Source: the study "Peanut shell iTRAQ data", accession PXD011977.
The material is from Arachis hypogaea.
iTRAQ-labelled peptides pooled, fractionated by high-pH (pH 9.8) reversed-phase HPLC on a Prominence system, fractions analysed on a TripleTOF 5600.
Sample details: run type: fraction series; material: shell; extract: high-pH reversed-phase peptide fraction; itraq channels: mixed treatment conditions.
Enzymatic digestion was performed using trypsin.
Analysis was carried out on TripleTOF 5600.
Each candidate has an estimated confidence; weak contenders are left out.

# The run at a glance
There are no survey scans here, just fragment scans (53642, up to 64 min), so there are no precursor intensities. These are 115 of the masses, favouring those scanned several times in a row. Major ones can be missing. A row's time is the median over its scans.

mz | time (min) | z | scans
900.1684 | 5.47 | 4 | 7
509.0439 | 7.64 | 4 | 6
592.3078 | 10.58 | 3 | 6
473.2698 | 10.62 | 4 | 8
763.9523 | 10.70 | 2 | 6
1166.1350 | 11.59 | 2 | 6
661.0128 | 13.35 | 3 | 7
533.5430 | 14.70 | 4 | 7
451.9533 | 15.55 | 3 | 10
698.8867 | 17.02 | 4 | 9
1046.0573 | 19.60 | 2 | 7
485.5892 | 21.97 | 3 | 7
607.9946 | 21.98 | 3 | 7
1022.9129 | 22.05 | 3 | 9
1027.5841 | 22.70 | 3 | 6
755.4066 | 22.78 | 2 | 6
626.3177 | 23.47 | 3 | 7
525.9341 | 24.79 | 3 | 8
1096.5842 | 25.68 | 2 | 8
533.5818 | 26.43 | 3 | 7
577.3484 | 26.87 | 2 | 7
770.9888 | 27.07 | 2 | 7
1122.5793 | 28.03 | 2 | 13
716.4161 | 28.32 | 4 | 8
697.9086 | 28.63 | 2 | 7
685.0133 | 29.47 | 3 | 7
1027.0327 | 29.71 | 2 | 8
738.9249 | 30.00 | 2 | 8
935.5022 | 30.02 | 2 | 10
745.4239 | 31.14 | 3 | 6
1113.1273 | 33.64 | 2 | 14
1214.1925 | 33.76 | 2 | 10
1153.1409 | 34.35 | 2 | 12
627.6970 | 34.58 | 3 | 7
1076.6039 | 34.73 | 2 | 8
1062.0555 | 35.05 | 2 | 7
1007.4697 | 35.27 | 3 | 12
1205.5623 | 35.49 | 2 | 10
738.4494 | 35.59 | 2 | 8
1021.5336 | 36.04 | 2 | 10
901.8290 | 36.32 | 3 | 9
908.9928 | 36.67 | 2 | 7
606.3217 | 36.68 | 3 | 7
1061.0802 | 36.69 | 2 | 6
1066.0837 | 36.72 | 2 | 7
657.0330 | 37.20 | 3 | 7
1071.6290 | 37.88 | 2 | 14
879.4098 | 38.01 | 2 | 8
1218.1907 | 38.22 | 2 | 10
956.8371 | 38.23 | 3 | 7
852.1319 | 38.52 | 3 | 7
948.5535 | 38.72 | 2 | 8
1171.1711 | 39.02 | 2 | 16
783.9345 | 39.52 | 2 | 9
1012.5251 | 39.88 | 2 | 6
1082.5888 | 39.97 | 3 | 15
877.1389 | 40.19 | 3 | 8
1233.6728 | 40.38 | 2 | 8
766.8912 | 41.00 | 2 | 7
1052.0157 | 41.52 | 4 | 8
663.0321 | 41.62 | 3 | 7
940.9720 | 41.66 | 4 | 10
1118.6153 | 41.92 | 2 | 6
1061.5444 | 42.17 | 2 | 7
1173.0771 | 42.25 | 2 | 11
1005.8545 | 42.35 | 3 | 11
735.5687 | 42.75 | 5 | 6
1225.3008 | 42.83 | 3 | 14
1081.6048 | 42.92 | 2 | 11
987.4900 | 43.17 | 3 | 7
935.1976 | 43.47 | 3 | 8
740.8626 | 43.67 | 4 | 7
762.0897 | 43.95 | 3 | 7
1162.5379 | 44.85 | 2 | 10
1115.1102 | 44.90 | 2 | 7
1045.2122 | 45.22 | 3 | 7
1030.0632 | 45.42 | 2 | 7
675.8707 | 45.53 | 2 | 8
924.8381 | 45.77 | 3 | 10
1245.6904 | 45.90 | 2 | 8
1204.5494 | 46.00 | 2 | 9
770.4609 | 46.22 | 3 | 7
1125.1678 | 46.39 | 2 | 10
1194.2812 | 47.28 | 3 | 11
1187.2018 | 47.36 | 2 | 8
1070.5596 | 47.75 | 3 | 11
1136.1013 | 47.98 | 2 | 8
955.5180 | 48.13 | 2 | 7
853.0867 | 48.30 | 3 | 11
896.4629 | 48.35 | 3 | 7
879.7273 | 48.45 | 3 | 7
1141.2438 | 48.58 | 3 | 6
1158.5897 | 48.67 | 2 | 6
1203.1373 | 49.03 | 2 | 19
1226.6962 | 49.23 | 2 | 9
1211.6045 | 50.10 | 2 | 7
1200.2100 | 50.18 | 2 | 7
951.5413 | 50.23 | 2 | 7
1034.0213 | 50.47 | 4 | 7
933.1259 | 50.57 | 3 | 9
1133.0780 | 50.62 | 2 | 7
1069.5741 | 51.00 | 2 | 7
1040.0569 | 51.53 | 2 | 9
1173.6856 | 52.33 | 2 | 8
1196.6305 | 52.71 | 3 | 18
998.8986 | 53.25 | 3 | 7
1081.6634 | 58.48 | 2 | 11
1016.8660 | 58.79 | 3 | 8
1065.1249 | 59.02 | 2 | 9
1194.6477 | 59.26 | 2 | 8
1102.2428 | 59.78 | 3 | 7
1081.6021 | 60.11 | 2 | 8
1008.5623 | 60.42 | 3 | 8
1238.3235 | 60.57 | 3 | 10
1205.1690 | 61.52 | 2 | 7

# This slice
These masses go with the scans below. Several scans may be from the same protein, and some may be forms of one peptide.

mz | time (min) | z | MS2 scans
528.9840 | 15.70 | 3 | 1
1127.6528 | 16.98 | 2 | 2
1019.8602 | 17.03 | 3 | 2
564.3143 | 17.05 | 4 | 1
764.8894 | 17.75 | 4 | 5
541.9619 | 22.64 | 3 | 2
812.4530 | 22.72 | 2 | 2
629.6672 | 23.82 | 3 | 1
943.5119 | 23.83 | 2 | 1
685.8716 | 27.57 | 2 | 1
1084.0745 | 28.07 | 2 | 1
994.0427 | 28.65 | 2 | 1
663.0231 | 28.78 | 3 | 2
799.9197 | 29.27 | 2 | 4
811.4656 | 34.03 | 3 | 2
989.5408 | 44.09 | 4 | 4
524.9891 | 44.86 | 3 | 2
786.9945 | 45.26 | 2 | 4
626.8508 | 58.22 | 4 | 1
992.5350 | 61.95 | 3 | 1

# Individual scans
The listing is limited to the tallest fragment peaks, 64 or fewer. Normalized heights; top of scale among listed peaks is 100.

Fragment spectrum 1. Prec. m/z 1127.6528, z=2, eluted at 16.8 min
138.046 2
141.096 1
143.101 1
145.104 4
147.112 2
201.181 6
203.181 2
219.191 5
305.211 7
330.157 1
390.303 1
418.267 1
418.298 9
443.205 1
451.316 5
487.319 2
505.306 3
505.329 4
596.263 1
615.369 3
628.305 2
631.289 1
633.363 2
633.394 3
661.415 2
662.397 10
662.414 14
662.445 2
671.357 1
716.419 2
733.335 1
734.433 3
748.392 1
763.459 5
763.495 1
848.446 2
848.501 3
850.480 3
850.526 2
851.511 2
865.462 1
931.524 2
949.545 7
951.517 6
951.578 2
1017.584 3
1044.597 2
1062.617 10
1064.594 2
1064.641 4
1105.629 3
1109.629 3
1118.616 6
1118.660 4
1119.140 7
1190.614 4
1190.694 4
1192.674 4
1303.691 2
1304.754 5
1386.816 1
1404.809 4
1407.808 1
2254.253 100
Likeliest peptide: (+304.21)-ISQTNTLQLTSTPNK(+304.21) (99%)
From: Alpha-methyl-mannoside-specific lectin (Ahy_B09g098980, A0A444XTG3)
Annotation:
662.414 → y3
1062.617 → b7
418.298 → b1
1119.140 → parent-NH3 2+
305.211 → cleaved tag
763.459 → y4
451.316 → y1
505.329 → b2
1404.809 → b10
1118.660 → parent-H2O 2+
1192.674 → y8
1064.641 → y7
734.433 → b4
615.369 → b3-H2O
850.480 → y5
633.394 → b3
487.319 → b2-H2O
1044.597 → b7-H2O
931.524 → b6-H2O
716.419 → b4-H2O
390.303 → a1
1386.816 → b10-H2O

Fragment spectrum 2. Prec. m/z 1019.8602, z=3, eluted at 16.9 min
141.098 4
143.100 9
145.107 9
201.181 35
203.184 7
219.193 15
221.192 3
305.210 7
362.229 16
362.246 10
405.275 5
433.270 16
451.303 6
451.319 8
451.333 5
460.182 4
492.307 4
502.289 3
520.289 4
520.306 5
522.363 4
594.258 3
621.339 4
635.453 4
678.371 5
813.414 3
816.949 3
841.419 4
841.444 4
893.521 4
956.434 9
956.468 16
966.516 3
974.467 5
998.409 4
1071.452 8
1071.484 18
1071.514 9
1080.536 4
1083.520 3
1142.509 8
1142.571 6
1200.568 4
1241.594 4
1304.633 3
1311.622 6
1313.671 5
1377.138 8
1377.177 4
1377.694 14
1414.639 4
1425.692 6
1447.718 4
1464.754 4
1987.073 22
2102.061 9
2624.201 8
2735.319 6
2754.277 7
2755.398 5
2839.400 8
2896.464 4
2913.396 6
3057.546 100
Likeliest peptide: (+304.21)-GASTGYDN(+0.98)AVALPAGGRGDEEELAK(+304.21) (99%)
From: 33 kDa subunit of oxygen evolving system of photosystem II (Ahy_A01g004653, A0A445EWR5)
Annotation:
3057.546 → parent
1987.073 → y17
1071.484 → b8
956.468 → b7
433.270 → b2
362.229 → b1
1142.509 → b9
451.319 → y1
305.210 → cleaved tag
1425.692 → b12
520.306 → b3
678.371 → b5
405.275 → a2
893.521 → y5
1447.718 → y11-NH3
621.339 → b4
841.444 → b6
1241.594 → b10
522.363 → y2
492.307 → a3
1464.754 → y11
1304.633 → y23-NH3 2+
502.289 → b3-H2O

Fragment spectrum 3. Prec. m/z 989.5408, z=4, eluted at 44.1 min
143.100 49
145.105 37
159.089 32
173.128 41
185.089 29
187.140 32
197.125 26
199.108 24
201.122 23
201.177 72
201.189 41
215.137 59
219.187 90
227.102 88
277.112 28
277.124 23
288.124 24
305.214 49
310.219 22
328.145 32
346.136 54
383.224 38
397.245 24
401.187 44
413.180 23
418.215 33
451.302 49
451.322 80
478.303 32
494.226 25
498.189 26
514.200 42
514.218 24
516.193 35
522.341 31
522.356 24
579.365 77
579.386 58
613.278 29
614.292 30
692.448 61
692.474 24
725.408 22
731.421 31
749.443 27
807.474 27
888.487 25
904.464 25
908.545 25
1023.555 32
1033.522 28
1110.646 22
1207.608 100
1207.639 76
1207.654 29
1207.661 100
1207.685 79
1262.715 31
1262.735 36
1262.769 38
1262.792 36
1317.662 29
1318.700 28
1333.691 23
Likeliest peptide: ITLSVTQSK(+304.21)PETGEVIGVFESIQPSDTDLGAK(+304.21) (90%)
From: 33 kDa subunit of oxygen evolving system of photosystem II (Ahy_A01g004653, A0A445EWR5)
Annotation:
451.322 → y1
215.137 → b2
579.386 → y3
305.214 → cleaved tag
1262.769 → b9
516.193 → PSDTD internal
1023.555 → y7
1207.654 → y9
1318.700 → y10-NH3
807.474 → y5
197.125 → b2-H2O
888.487 → b14 2+
908.545 → y6
397.245 → b4-H2O
692.474 → y4
514.218 → PETGE internal
522.356 → y2
725.408 → b7-H2O
310.219 → b3-H2O

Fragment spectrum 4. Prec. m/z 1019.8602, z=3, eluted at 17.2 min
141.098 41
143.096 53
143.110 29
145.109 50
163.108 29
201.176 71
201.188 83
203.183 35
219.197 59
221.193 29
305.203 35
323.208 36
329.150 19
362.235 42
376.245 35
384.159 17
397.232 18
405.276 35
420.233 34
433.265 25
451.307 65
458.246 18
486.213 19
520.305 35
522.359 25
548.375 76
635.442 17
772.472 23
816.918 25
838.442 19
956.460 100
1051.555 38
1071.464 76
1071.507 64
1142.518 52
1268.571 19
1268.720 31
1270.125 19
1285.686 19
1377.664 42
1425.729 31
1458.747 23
Same precursor as scan 2 and at about the same time. Shared peaks include that scan's b1, b2, b3, b7, b8, b9 and y2.
Likeliest peptide: (+304.21)-GASTGYDN(+0.98)AVALPAGGRGDEEELAK(+304.21) (90%)
From: 33 kDa subunit of oxygen evolving system of photosystem II (Ahy_A01g004653, A0A445EWR5)
Annotation:
956.460 → b7
1071.507 → b8
1142.518 → b9
362.235 → b1
1051.555 → y18 2+
405.276 → a2
520.305 → b3
1425.729 → b12
816.918 → y13 2+
522.359 → y2
433.265 → b2
635.442 → y3

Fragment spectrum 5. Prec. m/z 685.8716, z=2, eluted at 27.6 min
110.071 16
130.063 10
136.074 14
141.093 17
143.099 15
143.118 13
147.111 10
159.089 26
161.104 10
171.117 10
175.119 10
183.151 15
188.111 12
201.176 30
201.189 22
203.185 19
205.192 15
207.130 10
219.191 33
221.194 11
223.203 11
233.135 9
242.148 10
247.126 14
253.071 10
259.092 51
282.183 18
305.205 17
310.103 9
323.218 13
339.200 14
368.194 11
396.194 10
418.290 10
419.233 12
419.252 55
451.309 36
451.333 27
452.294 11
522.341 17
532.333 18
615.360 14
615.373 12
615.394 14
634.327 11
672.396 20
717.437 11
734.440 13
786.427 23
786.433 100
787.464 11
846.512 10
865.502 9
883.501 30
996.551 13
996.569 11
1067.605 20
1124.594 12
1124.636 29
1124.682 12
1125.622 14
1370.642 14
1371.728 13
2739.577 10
Likeliest peptide: (+304.21)-NPVGNPLAGID (99%)
From: Ferredoxin--nitrite reductase, chloroplastic (Ahy_A10g049385, A0A445B721)
Annotation:
786.433 → b5
419.252 → b1
1124.636 → b9
1067.605 → b8
672.396 → b4
339.200 → PLAG internal
247.126 → y2
615.373 → b3
996.569 → b7
242.148 → LAG internal

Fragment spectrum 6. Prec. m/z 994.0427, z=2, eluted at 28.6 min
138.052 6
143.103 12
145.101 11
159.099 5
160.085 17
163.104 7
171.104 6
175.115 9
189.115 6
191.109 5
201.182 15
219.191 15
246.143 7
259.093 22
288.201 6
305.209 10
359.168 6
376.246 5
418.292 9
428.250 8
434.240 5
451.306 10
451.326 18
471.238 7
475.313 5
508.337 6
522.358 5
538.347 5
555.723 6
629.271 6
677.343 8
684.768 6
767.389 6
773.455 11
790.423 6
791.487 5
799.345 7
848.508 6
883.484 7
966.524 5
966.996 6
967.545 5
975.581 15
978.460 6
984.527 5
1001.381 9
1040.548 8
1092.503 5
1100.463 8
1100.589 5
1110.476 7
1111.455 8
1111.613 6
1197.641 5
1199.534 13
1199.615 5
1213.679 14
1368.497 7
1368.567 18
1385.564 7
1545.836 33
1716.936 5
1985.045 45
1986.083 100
Likeliest peptide: (+304.21)-QEDLSYVGIHIPVGR (90%)
From: Ferredoxin--nitrite reductase, chloroplastic (Ahy_A10g049385, A0A445B721)
Annotation:
677.343 → b3
790.423 → b4
848.508 → y8
791.487 → y7

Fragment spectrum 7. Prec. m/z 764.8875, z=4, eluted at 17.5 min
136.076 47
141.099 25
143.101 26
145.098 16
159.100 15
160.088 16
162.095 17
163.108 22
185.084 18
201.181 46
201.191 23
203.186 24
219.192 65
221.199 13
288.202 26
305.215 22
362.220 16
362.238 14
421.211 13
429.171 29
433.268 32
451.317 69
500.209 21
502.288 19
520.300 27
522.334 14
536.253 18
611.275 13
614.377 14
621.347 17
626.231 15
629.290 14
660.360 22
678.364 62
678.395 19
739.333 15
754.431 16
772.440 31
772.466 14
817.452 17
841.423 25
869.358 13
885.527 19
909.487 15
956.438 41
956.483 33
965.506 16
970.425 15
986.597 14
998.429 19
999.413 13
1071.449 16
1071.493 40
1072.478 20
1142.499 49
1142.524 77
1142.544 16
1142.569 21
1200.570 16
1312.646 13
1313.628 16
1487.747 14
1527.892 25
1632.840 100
Compared with scan 2, the neutral mass is about 1.04 Da lighter. Shared peaks include that scan's b1, b2, b3, b4, b5 and y1.
Likeliest peptide: (+304.21)-GASTGYDNAVALPAGGRGDEEELAK(+304.21) (90%)
From: 33 kDa subunit of oxygen evolving system of photosystem II (Ahy_A01g004653, A0A445EWR5)
Annotation:
1632.840 → y13
451.317 → y1
678.364 → b5
136.076 → immonium Y
956.438 → b7
433.268 → b2
520.300 → b3
841.423 → b6
660.360 → b5-H2O
502.288 → b3-H2O
621.347 → b4
362.238 → b1
1312.646 → y23 2+

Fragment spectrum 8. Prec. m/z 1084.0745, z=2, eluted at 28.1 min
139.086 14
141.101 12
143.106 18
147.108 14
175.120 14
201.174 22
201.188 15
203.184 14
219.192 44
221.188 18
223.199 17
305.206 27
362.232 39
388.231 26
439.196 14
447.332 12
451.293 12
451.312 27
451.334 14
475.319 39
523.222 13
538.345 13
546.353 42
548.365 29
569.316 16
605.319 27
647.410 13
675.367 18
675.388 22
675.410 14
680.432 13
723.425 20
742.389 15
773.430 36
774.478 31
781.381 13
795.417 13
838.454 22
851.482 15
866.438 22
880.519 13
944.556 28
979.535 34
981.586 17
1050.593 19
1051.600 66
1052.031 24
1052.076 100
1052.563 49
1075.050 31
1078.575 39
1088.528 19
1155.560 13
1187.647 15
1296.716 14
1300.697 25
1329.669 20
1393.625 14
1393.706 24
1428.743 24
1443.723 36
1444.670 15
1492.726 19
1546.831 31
Likeliest peptide: (+304.21)-GLAEVGLTSLQSGM(+15.99)DNVR (90%)
From: Ferredoxin--nitrite reductase, chloroplastic (Ahy_A10g049385, A0A445B721)
Annotation:
546.353 → b3
362.232 → b1
475.319 → b2
1075.050 → parent-H2O 2+
774.478 → b5
944.556 → b7
388.231 → y3
1428.743 → y14-CH4SO
675.388 → b4
1329.669 → y13-CH4SO
1492.726 → y14
175.120 → y1
447.332 → a2

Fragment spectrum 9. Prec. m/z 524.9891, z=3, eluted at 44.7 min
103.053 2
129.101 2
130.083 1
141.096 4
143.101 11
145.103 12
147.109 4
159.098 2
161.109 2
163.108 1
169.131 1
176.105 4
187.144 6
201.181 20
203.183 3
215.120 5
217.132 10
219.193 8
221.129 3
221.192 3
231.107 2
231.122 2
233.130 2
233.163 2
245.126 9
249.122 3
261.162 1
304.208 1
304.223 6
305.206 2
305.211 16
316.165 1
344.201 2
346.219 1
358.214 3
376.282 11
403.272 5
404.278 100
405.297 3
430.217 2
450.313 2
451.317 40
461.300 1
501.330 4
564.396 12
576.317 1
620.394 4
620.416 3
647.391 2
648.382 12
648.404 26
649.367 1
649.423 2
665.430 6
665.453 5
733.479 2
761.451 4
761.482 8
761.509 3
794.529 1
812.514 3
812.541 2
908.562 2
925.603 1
Likeliest peptide: (+304.21)-VPFLFTIK(+304.21) (99%)
From: 33 kDa subunit of oxygen evolving system of photosystem II (Ahy_A01g004653, A0A445EWR5)
Annotation:
404.278 → b1
451.317 → y1
648.404 → b3
305.211 → cleaved tag
564.396 → y2
376.282 → a1
217.132 → PF-CO internal
245.126 → PF internal
761.482 → b4
665.453 → y3
501.330 → b2
620.416 → a3
249.122 → FT internal
812.514 → y4
221.129 → FT-CO internal
908.562 → b5
925.603 → y5

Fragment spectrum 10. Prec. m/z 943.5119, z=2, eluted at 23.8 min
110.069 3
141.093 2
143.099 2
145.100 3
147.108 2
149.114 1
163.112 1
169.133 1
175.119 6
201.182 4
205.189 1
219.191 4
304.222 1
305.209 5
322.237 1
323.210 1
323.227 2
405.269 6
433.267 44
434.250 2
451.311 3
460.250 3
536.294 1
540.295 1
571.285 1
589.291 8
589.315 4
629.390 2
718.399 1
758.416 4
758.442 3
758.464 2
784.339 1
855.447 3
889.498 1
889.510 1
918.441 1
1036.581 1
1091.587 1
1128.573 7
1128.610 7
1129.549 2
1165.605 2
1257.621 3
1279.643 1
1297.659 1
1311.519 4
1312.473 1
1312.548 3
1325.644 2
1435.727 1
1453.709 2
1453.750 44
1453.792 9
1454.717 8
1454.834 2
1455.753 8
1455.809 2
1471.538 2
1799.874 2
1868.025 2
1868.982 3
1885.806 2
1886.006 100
Likeliest peptide: (+304.21)-QPVEPLTLDEVADR (99%)
From: Glucose-6-phosphate isomerase (Ahy_A07g033410, A0A445C981)
Annotation:
1886.006 → parent
433.267 → b1
1453.750 → y13
589.291 → y5
1128.573 → y10
405.269 → a1
175.119 → y1
305.209 → cleaved tag
1257.621 → y11
758.442 → b4
460.250 → y4
629.390 → b3
571.285 → y5-H2O
918.441 → y8
1435.727 → y13-H2O

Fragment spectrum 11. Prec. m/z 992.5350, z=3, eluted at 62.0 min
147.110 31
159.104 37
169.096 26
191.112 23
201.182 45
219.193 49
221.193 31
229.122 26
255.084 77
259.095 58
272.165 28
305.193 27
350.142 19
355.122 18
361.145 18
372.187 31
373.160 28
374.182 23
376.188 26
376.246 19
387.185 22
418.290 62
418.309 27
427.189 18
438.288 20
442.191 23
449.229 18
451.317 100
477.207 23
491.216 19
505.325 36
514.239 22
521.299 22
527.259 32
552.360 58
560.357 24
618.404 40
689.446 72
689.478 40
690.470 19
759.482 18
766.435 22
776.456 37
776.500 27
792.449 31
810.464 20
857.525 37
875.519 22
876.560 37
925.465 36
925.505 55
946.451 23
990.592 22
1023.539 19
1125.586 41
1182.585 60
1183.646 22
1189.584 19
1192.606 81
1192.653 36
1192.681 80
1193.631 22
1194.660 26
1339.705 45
Likeliest peptide: (+304.21)-ISLASVDSDFIDLLGSLDEETK(+304.21) (99%)
From: RNA-dependent RNA polymerase (Ahy_A01g001895, A0A445EPN6)
Annotation:
451.317 → y1
689.446 → b4
418.290 → b1
1182.585 → y8
552.360 → y2
1339.705 → b10
1125.586 → y7
618.404 → b3
857.525 → b6-H2O
925.465 → y5
1192.653 → b9
505.325 → b2
792.449 → y4-H2O
990.592 → b7
810.464 → y4

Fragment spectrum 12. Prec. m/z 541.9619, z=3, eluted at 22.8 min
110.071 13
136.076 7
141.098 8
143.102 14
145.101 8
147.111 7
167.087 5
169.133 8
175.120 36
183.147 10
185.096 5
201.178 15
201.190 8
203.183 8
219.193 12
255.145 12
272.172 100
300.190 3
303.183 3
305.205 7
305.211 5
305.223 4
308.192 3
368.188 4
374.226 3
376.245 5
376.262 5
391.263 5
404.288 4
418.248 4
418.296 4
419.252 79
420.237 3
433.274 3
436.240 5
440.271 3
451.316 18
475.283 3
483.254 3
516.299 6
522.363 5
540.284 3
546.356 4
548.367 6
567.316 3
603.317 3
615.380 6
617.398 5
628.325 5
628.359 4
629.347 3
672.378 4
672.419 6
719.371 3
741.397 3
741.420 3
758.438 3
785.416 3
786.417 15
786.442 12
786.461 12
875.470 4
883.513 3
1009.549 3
Compared with scan 5, the neutral mass is about 253.14 Da heavier. Recurring here: scan 5's b1, b3 and b5.
Likeliest peptide: (+304.21)-NPVGNPLAGIDPR (99%)
From: Ferredoxin--nitrite reductase, chloroplastic (Ahy_A10g049385, A0A445B721)
Annotation:
272.172 → y2
419.252 → b1
175.120 → y1
255.145 → y2-NH3
786.442 → b5
516.299 → b2
615.380 → b3
305.211 → cleaved tag
391.263 → a1
185.096 → y3-H2O 2+
567.316 → PLAGID internal
1009.549 → y10
540.284 → y5-NH3
741.420 → y7
483.254 → y4-NH3

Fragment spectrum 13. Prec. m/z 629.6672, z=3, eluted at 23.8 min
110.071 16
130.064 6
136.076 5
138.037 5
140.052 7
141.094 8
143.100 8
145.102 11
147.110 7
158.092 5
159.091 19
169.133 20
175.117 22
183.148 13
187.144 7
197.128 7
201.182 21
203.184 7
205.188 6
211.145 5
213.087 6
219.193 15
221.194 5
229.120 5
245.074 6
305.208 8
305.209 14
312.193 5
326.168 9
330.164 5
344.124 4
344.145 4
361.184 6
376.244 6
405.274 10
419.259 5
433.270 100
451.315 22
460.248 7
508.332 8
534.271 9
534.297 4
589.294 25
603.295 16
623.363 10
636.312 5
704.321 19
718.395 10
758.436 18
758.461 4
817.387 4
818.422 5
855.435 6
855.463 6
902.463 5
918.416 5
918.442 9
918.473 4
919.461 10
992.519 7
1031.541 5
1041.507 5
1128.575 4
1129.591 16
Likeliest peptide: (+304.21)-QPVEPLTLDEVADR via the M+1 peak (99%)
From: Glucose-6-phosphate isomerase (Ahy_A07g033410, A0A445C981)
Annotation:
433.270 → b1
589.294 → y5
175.117 → y1
704.321 → y6
758.436 → b4
305.209 → cleaved tag
405.274 → a1
918.442 → y8
326.168 → PVE internal
460.248 → y4
361.184 → y3
1031.541 → y9
312.193 → PLT internal
158.092 → y1-NH3
330.164 → TLD internal
344.145 → y6-NH3 2+
1128.575 → y10

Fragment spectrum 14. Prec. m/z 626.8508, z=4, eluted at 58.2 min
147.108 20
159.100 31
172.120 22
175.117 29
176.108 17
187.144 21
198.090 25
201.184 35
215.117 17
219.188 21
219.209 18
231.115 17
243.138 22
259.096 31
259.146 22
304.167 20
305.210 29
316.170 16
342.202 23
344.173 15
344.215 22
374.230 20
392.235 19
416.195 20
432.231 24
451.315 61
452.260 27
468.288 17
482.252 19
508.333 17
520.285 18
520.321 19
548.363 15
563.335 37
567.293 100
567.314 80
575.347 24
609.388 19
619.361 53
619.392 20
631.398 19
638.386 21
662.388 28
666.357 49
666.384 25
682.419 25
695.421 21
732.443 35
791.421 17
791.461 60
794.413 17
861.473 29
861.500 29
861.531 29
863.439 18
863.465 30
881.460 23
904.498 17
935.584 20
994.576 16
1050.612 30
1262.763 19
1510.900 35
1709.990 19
Likeliest peptide: (+304.21)-FDVQSLFTLVDNTLK(+304.21)R (99%)
From: Protein SIEVE ELEMENT OCCLUSION B (Ahy_A09g043241, A0A445BI23)
Annotation:
567.314 → b2
1510.900 → y10
1050.612 → y6
863.465 → b5-H2O
305.210 → cleaved tag
175.117 → y1
682.419 → y9 2+
666.384 → b3
575.347 → y7 2+
881.460 → b5
638.386 → a3
935.584 → y5
1262.763 → y8

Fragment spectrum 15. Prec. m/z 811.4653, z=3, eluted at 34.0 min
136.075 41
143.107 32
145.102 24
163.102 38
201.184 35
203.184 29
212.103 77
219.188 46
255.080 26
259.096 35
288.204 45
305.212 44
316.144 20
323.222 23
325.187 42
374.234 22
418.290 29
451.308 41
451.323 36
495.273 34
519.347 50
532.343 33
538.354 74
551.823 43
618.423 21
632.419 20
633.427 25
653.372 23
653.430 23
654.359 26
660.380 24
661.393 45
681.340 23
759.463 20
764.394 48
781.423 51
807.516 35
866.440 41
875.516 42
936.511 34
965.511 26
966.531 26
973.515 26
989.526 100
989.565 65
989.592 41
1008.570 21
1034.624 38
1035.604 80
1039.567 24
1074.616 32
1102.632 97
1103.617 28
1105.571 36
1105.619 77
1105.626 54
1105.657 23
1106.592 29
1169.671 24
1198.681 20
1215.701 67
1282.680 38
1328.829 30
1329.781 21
Likeliest peptide: (+304.21)-LTVEQNIIIPNIQNSK(+304.21) (99%)
From: Ferredoxin--nitrite reductase, chloroplastic (Ahy_A10g049385, A0A445B721)
Annotation:
1102.632 → b7
538.354 → y2
1215.701 → b8
989.565 → b6
519.347 → b2
305.212 → cleaved tag
325.187 → IPN internal
875.516 → b5
451.323 → y1
1328.829 → b9
418.290 → b1
618.423 → b3
1198.681 → b8-NH3

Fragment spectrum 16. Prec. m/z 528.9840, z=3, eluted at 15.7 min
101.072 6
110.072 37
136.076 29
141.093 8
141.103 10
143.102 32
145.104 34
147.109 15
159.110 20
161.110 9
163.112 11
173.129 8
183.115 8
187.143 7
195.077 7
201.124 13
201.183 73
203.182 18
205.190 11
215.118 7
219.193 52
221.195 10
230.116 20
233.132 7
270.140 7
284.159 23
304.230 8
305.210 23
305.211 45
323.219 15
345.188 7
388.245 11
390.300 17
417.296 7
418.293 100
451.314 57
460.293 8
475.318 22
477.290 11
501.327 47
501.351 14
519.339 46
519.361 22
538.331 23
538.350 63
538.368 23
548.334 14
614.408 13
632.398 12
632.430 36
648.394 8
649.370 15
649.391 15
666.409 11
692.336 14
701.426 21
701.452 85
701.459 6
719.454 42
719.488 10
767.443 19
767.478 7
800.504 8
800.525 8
Likeliest peptide: (+304.21)-ITLSVTQSK(+304.21) (99%)
From: 33 kDa subunit of oxygen evolving system of photosystem II (Ahy_A01g004653, A0A445EWR5)
Annotation:
418.293 → b1
701.452 → b4-H2O
538.350 → y2
451.314 → y1
501.327 → b2-H2O
519.339 → b2
719.454 → b4
632.430 → b3
305.210 → cleaved tag
767.443 → y4
390.300 → a1
649.391 → y3-NH3
614.408 → b3-H2O
477.290 → y6 2+
666.409 → y3
648.394 → y3-H2O
800.525 → b5-H2O
101.072 → immonium Q

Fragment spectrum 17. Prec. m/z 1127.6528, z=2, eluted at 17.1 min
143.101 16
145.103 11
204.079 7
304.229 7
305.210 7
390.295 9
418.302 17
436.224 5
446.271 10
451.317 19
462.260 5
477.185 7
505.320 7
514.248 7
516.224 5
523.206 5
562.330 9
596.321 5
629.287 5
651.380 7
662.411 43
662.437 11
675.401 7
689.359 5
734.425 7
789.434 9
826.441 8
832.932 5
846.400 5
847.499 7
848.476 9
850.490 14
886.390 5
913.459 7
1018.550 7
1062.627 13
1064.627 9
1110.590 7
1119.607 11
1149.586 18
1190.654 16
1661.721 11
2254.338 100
Same precursor as scan 1 and at about the same time. Shared peaks include that scan's b1, b2, b4, b7, y1, y3, y5 and y7.
Likeliest peptide: (+304.21)-ISQTNTLQLTSTPNK(+304.21) (99%)
From: Alpha-methyl-mannoside-specific lectin (Ahy_B09g098980, A0A444XTG3)
Annotation:
662.411 → y3
451.317 → y1
418.302 → b1
1190.654 → b8
850.490 → y5
1062.627 → b7
390.295 → a1
848.476 → b5
1064.627 → y7
305.210 → cleaved tag
505.320 → b2
734.425 → b4

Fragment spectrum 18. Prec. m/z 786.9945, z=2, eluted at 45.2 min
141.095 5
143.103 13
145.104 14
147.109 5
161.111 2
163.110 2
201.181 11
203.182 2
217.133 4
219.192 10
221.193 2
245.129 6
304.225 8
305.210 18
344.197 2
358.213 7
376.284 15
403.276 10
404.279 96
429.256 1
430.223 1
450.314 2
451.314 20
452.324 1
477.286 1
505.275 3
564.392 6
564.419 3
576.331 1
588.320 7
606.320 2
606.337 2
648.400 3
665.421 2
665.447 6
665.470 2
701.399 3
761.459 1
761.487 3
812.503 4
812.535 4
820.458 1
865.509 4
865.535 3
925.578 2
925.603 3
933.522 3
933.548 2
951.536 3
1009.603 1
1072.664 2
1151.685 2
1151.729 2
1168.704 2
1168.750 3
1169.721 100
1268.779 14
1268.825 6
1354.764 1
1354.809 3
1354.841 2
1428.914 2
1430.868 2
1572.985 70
Same neutral mass as scan 9, at another charge. Shared peaks include scan 9's b1, b3, b4, y1, y2, y3, y4 and y5.
Likeliest peptide: (+304.21)-VPFLFTIK(+304.21) (99%)
From: 33 kDa subunit of oxygen evolving system of photosystem II (Ahy_A01g004653, A0A445EWR5)
Annotation:
1169.721 → y7
404.279 → b1
1572.985 → parent
451.314 → y1
305.210 → cleaved tag
376.284 → a1
358.213 → PFL internal
245.129 → PF internal
665.447 → y3
564.392 → y2
812.503 → y4
217.133 → PF-CO internal
925.603 → y5
648.400 → b3
761.487 → b4
505.275 → PFLF internal
1151.729 → y7-H2O
1072.664 → y6
1009.603 → b6

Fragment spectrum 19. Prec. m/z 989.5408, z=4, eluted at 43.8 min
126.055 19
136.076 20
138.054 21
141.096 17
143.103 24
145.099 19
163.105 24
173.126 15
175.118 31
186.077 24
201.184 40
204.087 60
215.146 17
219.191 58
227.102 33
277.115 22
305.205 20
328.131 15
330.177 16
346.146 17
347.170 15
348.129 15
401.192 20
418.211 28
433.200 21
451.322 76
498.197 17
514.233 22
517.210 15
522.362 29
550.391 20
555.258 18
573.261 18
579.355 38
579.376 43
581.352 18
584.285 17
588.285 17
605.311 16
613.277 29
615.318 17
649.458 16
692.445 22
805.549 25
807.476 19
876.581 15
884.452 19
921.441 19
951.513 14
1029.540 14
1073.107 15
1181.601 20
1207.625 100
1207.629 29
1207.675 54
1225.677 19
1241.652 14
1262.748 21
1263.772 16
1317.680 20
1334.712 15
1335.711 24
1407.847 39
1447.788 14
The same precursor as scan 3 and at about the same time. The peaks in common include that scan's b9, y1, y2, y3, y5 and y9.
Likeliest peptide: ITLSVTQSK(+304.21)PETGEVIGVFESIQPSDTDLGAK(+304.21) (60%); else another sequence or form (40%)
From: 33 kDa subunit of oxygen evolving system of photosystem II (Ahy_A01g004653, A0A445EWR5), if the peptide is right
Annotation:
451.322 → y1
579.376 → y3
1207.629 → y9
522.362 → y2
1335.711 → y10
1262.748 → b9
1317.680 → y10-H2O
807.476 → y5

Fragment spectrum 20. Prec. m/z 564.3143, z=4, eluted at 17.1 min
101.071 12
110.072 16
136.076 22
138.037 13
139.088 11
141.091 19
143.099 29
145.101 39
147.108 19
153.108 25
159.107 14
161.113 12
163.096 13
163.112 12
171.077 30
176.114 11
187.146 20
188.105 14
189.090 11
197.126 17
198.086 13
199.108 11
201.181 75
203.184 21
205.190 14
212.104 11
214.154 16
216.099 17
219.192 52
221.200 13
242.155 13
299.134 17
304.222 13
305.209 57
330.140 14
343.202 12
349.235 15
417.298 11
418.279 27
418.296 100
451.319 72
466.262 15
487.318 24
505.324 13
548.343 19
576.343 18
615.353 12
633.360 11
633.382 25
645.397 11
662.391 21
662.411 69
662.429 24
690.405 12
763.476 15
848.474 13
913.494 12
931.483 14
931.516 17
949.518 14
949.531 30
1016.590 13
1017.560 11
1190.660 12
The same neutral mass as scan 1, at another charge and at about the same time. The peaks in common include that scan's b1, b2, b3, y1, y3 and y4.
Likeliest peptide: (+304.21)-ISQTNTLQLTSTPNK(+304.21) (99%)
From: Alpha-methyl-mannoside-specific lectin (Ahy_B09g098980, A0A444XTG3)
Annotation:
418.296 → b1
451.319 → y1
662.411 → y3
305.209 → cleaved tag
949.531 → b6
633.382 → b3
487.318 → b2-H2O
548.343 → y2-NH3
931.516 → b6-H2O
763.476 → y4
505.324 → b2
848.474 → b5
1190.660 → b8
101.071 → immonium Q
645.397 → y3-NH3

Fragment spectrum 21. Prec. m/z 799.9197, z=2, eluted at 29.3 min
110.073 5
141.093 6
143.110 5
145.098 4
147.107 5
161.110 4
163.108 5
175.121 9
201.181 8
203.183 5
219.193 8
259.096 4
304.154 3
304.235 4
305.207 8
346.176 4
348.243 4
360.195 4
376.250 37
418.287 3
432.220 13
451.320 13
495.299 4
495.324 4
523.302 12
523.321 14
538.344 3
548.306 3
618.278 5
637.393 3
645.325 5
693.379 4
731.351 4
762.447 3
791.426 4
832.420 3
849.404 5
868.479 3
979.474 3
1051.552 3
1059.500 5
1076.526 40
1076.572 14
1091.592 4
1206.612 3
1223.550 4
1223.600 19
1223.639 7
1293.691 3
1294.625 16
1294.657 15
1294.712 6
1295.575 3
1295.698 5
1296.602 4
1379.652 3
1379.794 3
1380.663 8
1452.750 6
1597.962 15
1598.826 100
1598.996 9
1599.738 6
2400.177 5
Likeliest peptide: (+304.21)-AFPFTIADQER (99%)
From: Protein SIEVE ELEMENT OCCLUSION B (Ahy_A09g043241, A0A445BI23)
Annotation:
1076.526 → y9
376.250 → b1
1223.600 → y10
523.321 → b2
432.220 → y3
175.121 → y1
618.278 → y5
645.325 → PFTIAD internal
1295.698 → b9
1059.500 → y9-NH3
791.426 → parent-NH3 2+
346.176 → PFT internal
495.324 → a2
832.420 → y7
979.474 → y8
868.479 → b5

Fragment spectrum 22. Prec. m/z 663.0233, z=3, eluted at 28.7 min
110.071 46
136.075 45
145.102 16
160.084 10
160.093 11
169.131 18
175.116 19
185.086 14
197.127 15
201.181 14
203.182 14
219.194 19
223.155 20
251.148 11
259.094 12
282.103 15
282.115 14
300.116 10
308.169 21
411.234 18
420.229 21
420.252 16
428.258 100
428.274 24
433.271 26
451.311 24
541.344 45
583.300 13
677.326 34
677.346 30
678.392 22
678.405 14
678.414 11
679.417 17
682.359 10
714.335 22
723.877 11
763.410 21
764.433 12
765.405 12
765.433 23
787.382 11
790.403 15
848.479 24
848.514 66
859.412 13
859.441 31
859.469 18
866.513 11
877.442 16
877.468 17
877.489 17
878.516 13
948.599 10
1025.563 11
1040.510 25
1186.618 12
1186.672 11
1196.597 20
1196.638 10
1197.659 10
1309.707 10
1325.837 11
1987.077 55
Likeliest peptide: (+304.21)-QEDLSYVGIHIPVGR (99%)
From: Ferredoxin--nitrite reductase, chloroplastic (Ahy_A10g049385, A0A445B721)
Annotation:
428.258 → y4
848.514 → y8
1987.077 → parent
110.071 → immonium H
136.075 → immonium Y
541.344 → y5
859.441 → b5-H2O
677.346 → b3
433.271 → b1
1040.510 → b6
308.169 → GIH internal
1196.597 → b8
223.155 → IH-CO internal
175.116 → y1
411.234 → y4-NH3
877.468 → b5
197.127 → PV internal
678.405 → y6
723.877 → b10 2+
251.148 → IH internal
1197.659 → y11
1309.707 → b9

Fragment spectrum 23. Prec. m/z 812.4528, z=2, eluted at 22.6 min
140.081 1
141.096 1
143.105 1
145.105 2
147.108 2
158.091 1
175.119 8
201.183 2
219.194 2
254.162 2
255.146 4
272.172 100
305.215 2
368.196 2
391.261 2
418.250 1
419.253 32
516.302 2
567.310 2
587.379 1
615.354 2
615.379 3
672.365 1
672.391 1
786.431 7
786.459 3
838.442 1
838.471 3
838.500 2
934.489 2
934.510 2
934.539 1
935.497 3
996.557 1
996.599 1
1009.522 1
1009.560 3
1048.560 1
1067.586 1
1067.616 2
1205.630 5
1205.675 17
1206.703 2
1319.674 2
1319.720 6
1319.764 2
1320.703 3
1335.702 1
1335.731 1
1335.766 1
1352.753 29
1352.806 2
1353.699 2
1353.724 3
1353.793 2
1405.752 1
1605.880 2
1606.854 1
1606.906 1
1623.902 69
The same neutral mass as scan 12, at another charge and at about the same time. The peaks in common include scan 12's b1, b2, b3, b5, y1, y2 and y10.
Likeliest peptide: (+304.21)-NPVGNPLAGIDPR (99%)
From: Ferredoxin--nitrite reductase, chloroplastic (Ahy_A10g049385, A0A445B721)
Annotation:
272.172 → y2
1623.902 → parent
419.253 → b1
1352.753 → b11
1205.675 → y12
175.119 → y1
786.431 → b5
255.146 → y2-NH3
935.497 → y9-NH3
1009.560 → y10
615.379 → b3
838.471 → y8
567.310 → PLAGID internal
516.302 → b2
254.162 → y2-H2O
391.261 → a1
934.510 → y9-H2O
368.196 → PVGN internal
305.215 → cleaved tag
1067.616 → b8
587.379 → a3
1335.731 → b11-NH3
158.091 → y1-NH3
672.391 → b4

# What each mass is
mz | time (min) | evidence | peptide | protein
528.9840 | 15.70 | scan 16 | (+304.21)-ITLSVTQSK(+304.21) | 33 kDa subunit of oxygen evolving system of photosystem II (A0A445EWR5)
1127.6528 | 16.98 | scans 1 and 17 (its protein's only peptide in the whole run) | (+304.21)-ISQTNTLQLTSTPNK(+304.21) | Alpha-methyl-mannoside-specific lectin (A0A444XTG3) (rests on one peptide)
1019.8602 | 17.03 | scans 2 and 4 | (+304.21)-GASTGYDN(+0.98)AVALPAGGRGDEEELAK(+304.21) | 33 kDa subunit of oxygen evolving system of photosystem II (A0A445EWR5)
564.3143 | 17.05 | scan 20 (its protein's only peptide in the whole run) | (+304.21)-ISQTNTLQLTSTPNK(+304.21) | Alpha-methyl-mannoside-specific lectin (A0A444XTG3) (rests on one peptide)
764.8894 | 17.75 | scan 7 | (+304.21)-GASTGYDNAVALPAGGRGDEEELAK(+304.21) | 33 kDa subunit of oxygen evolving system of photosystem II (A0A445EWR5)
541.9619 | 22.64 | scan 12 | (+304.21)-NPVGNPLAGIDPR | Ferredoxin--nitrite reductase, chloroplastic (A0A445B721)
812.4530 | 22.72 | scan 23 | (+304.21)-NPVGNPLAGIDPR | Ferredoxin--nitrite reductase, chloroplastic (A0A445B721)
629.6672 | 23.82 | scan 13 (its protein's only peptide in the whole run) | (+304.21)-QPVEPLTLDEVADR via the M+1 peak | Glucose-6-phosphate isomerase (A0A445C981) (rests on one peptide)
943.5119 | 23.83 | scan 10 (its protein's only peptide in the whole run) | (+304.21)-QPVEPLTLDEVADR | Glucose-6-phosphate isomerase (A0A445C981) (rests on one peptide)
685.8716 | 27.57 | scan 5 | (+304.21)-NPVGNPLAGID | Ferredoxin--nitrite reductase, chloroplastic (A0A445B721)
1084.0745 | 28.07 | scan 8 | (+304.21)-GLAEVGLTSLQSGM(+15.99)DNVR | Ferredoxin--nitrite reductase, chloroplastic (A0A445B721)
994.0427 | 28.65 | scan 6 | (+304.21)-QEDLSYVGIHIPVGR | Ferredoxin--nitrite reductase, chloroplastic (A0A445B721)
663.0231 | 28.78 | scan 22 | (+304.21)-QEDLSYVGIHIPVGR | Ferredoxin--nitrite reductase, chloroplastic (A0A445B721)
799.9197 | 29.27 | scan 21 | (+304.21)-AFPFTIADQER | Protein SIEVE ELEMENT OCCLUSION B (A0A445BI23)
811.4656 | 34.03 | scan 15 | (+304.21)-LTVEQNIIIPNIQNSK(+304.21) | Ferredoxin--nitrite reductase, chloroplastic (A0A445B721)
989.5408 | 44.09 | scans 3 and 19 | ITLSVTQSK(+304.21)PETGEVIGVFESIQPSDTDLGAK(+304.21) | 33 kDa subunit of oxygen evolving system of photosystem II (A0A445EWR5)
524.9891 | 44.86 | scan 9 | (+304.21)-VPFLFTIK(+304.21) | 33 kDa subunit of oxygen evolving system of photosystem II (A0A445EWR5)
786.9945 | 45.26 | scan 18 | (+304.21)-VPFLFTIK(+304.21) | 33 kDa subunit of oxygen evolving system of photosystem II (A0A445EWR5)
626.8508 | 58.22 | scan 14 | (+304.21)-FDVQSLFTLVDNTLK(+304.21)R | Protein SIEVE ELEMENT OCCLUSION B (A0A445BI23)
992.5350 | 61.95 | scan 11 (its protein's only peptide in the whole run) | (+304.21)-ISLASVDSDFIDLLGSLDEETK(+304.21) | RNA-dependent RNA polymerase (A0A445EPN6) (rests on one peptide)

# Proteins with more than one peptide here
- Scans 2, 3, 4, 7, 9, 16 and 18: 4 peptides of 33 kDa subunit of oxygen evolving system of photosystem II (Ahy_A01g004653, A0A445EWR5). These scans cover residues 209-216, 248-272 and 285-316 of its 333 residues. Scan 19 may belong here too.
- Scans 5, 6, 8, 12, 15, 22 and 23: 5 peptides of Ferredoxin--nitrite reductase, chloroplastic (Ahy_A10g049385, A0A445B721). These scans cover residues 193-223, 392-406 and 429-444 of its 594 residues.
- Scans 14 and 21: 2 peptides of Protein SIEVE ELEMENT OCCLUSION B (Ahy_A09g043241, A0A445BI23). These scans cover residues 43-58 and 446-456 of its 670 residues.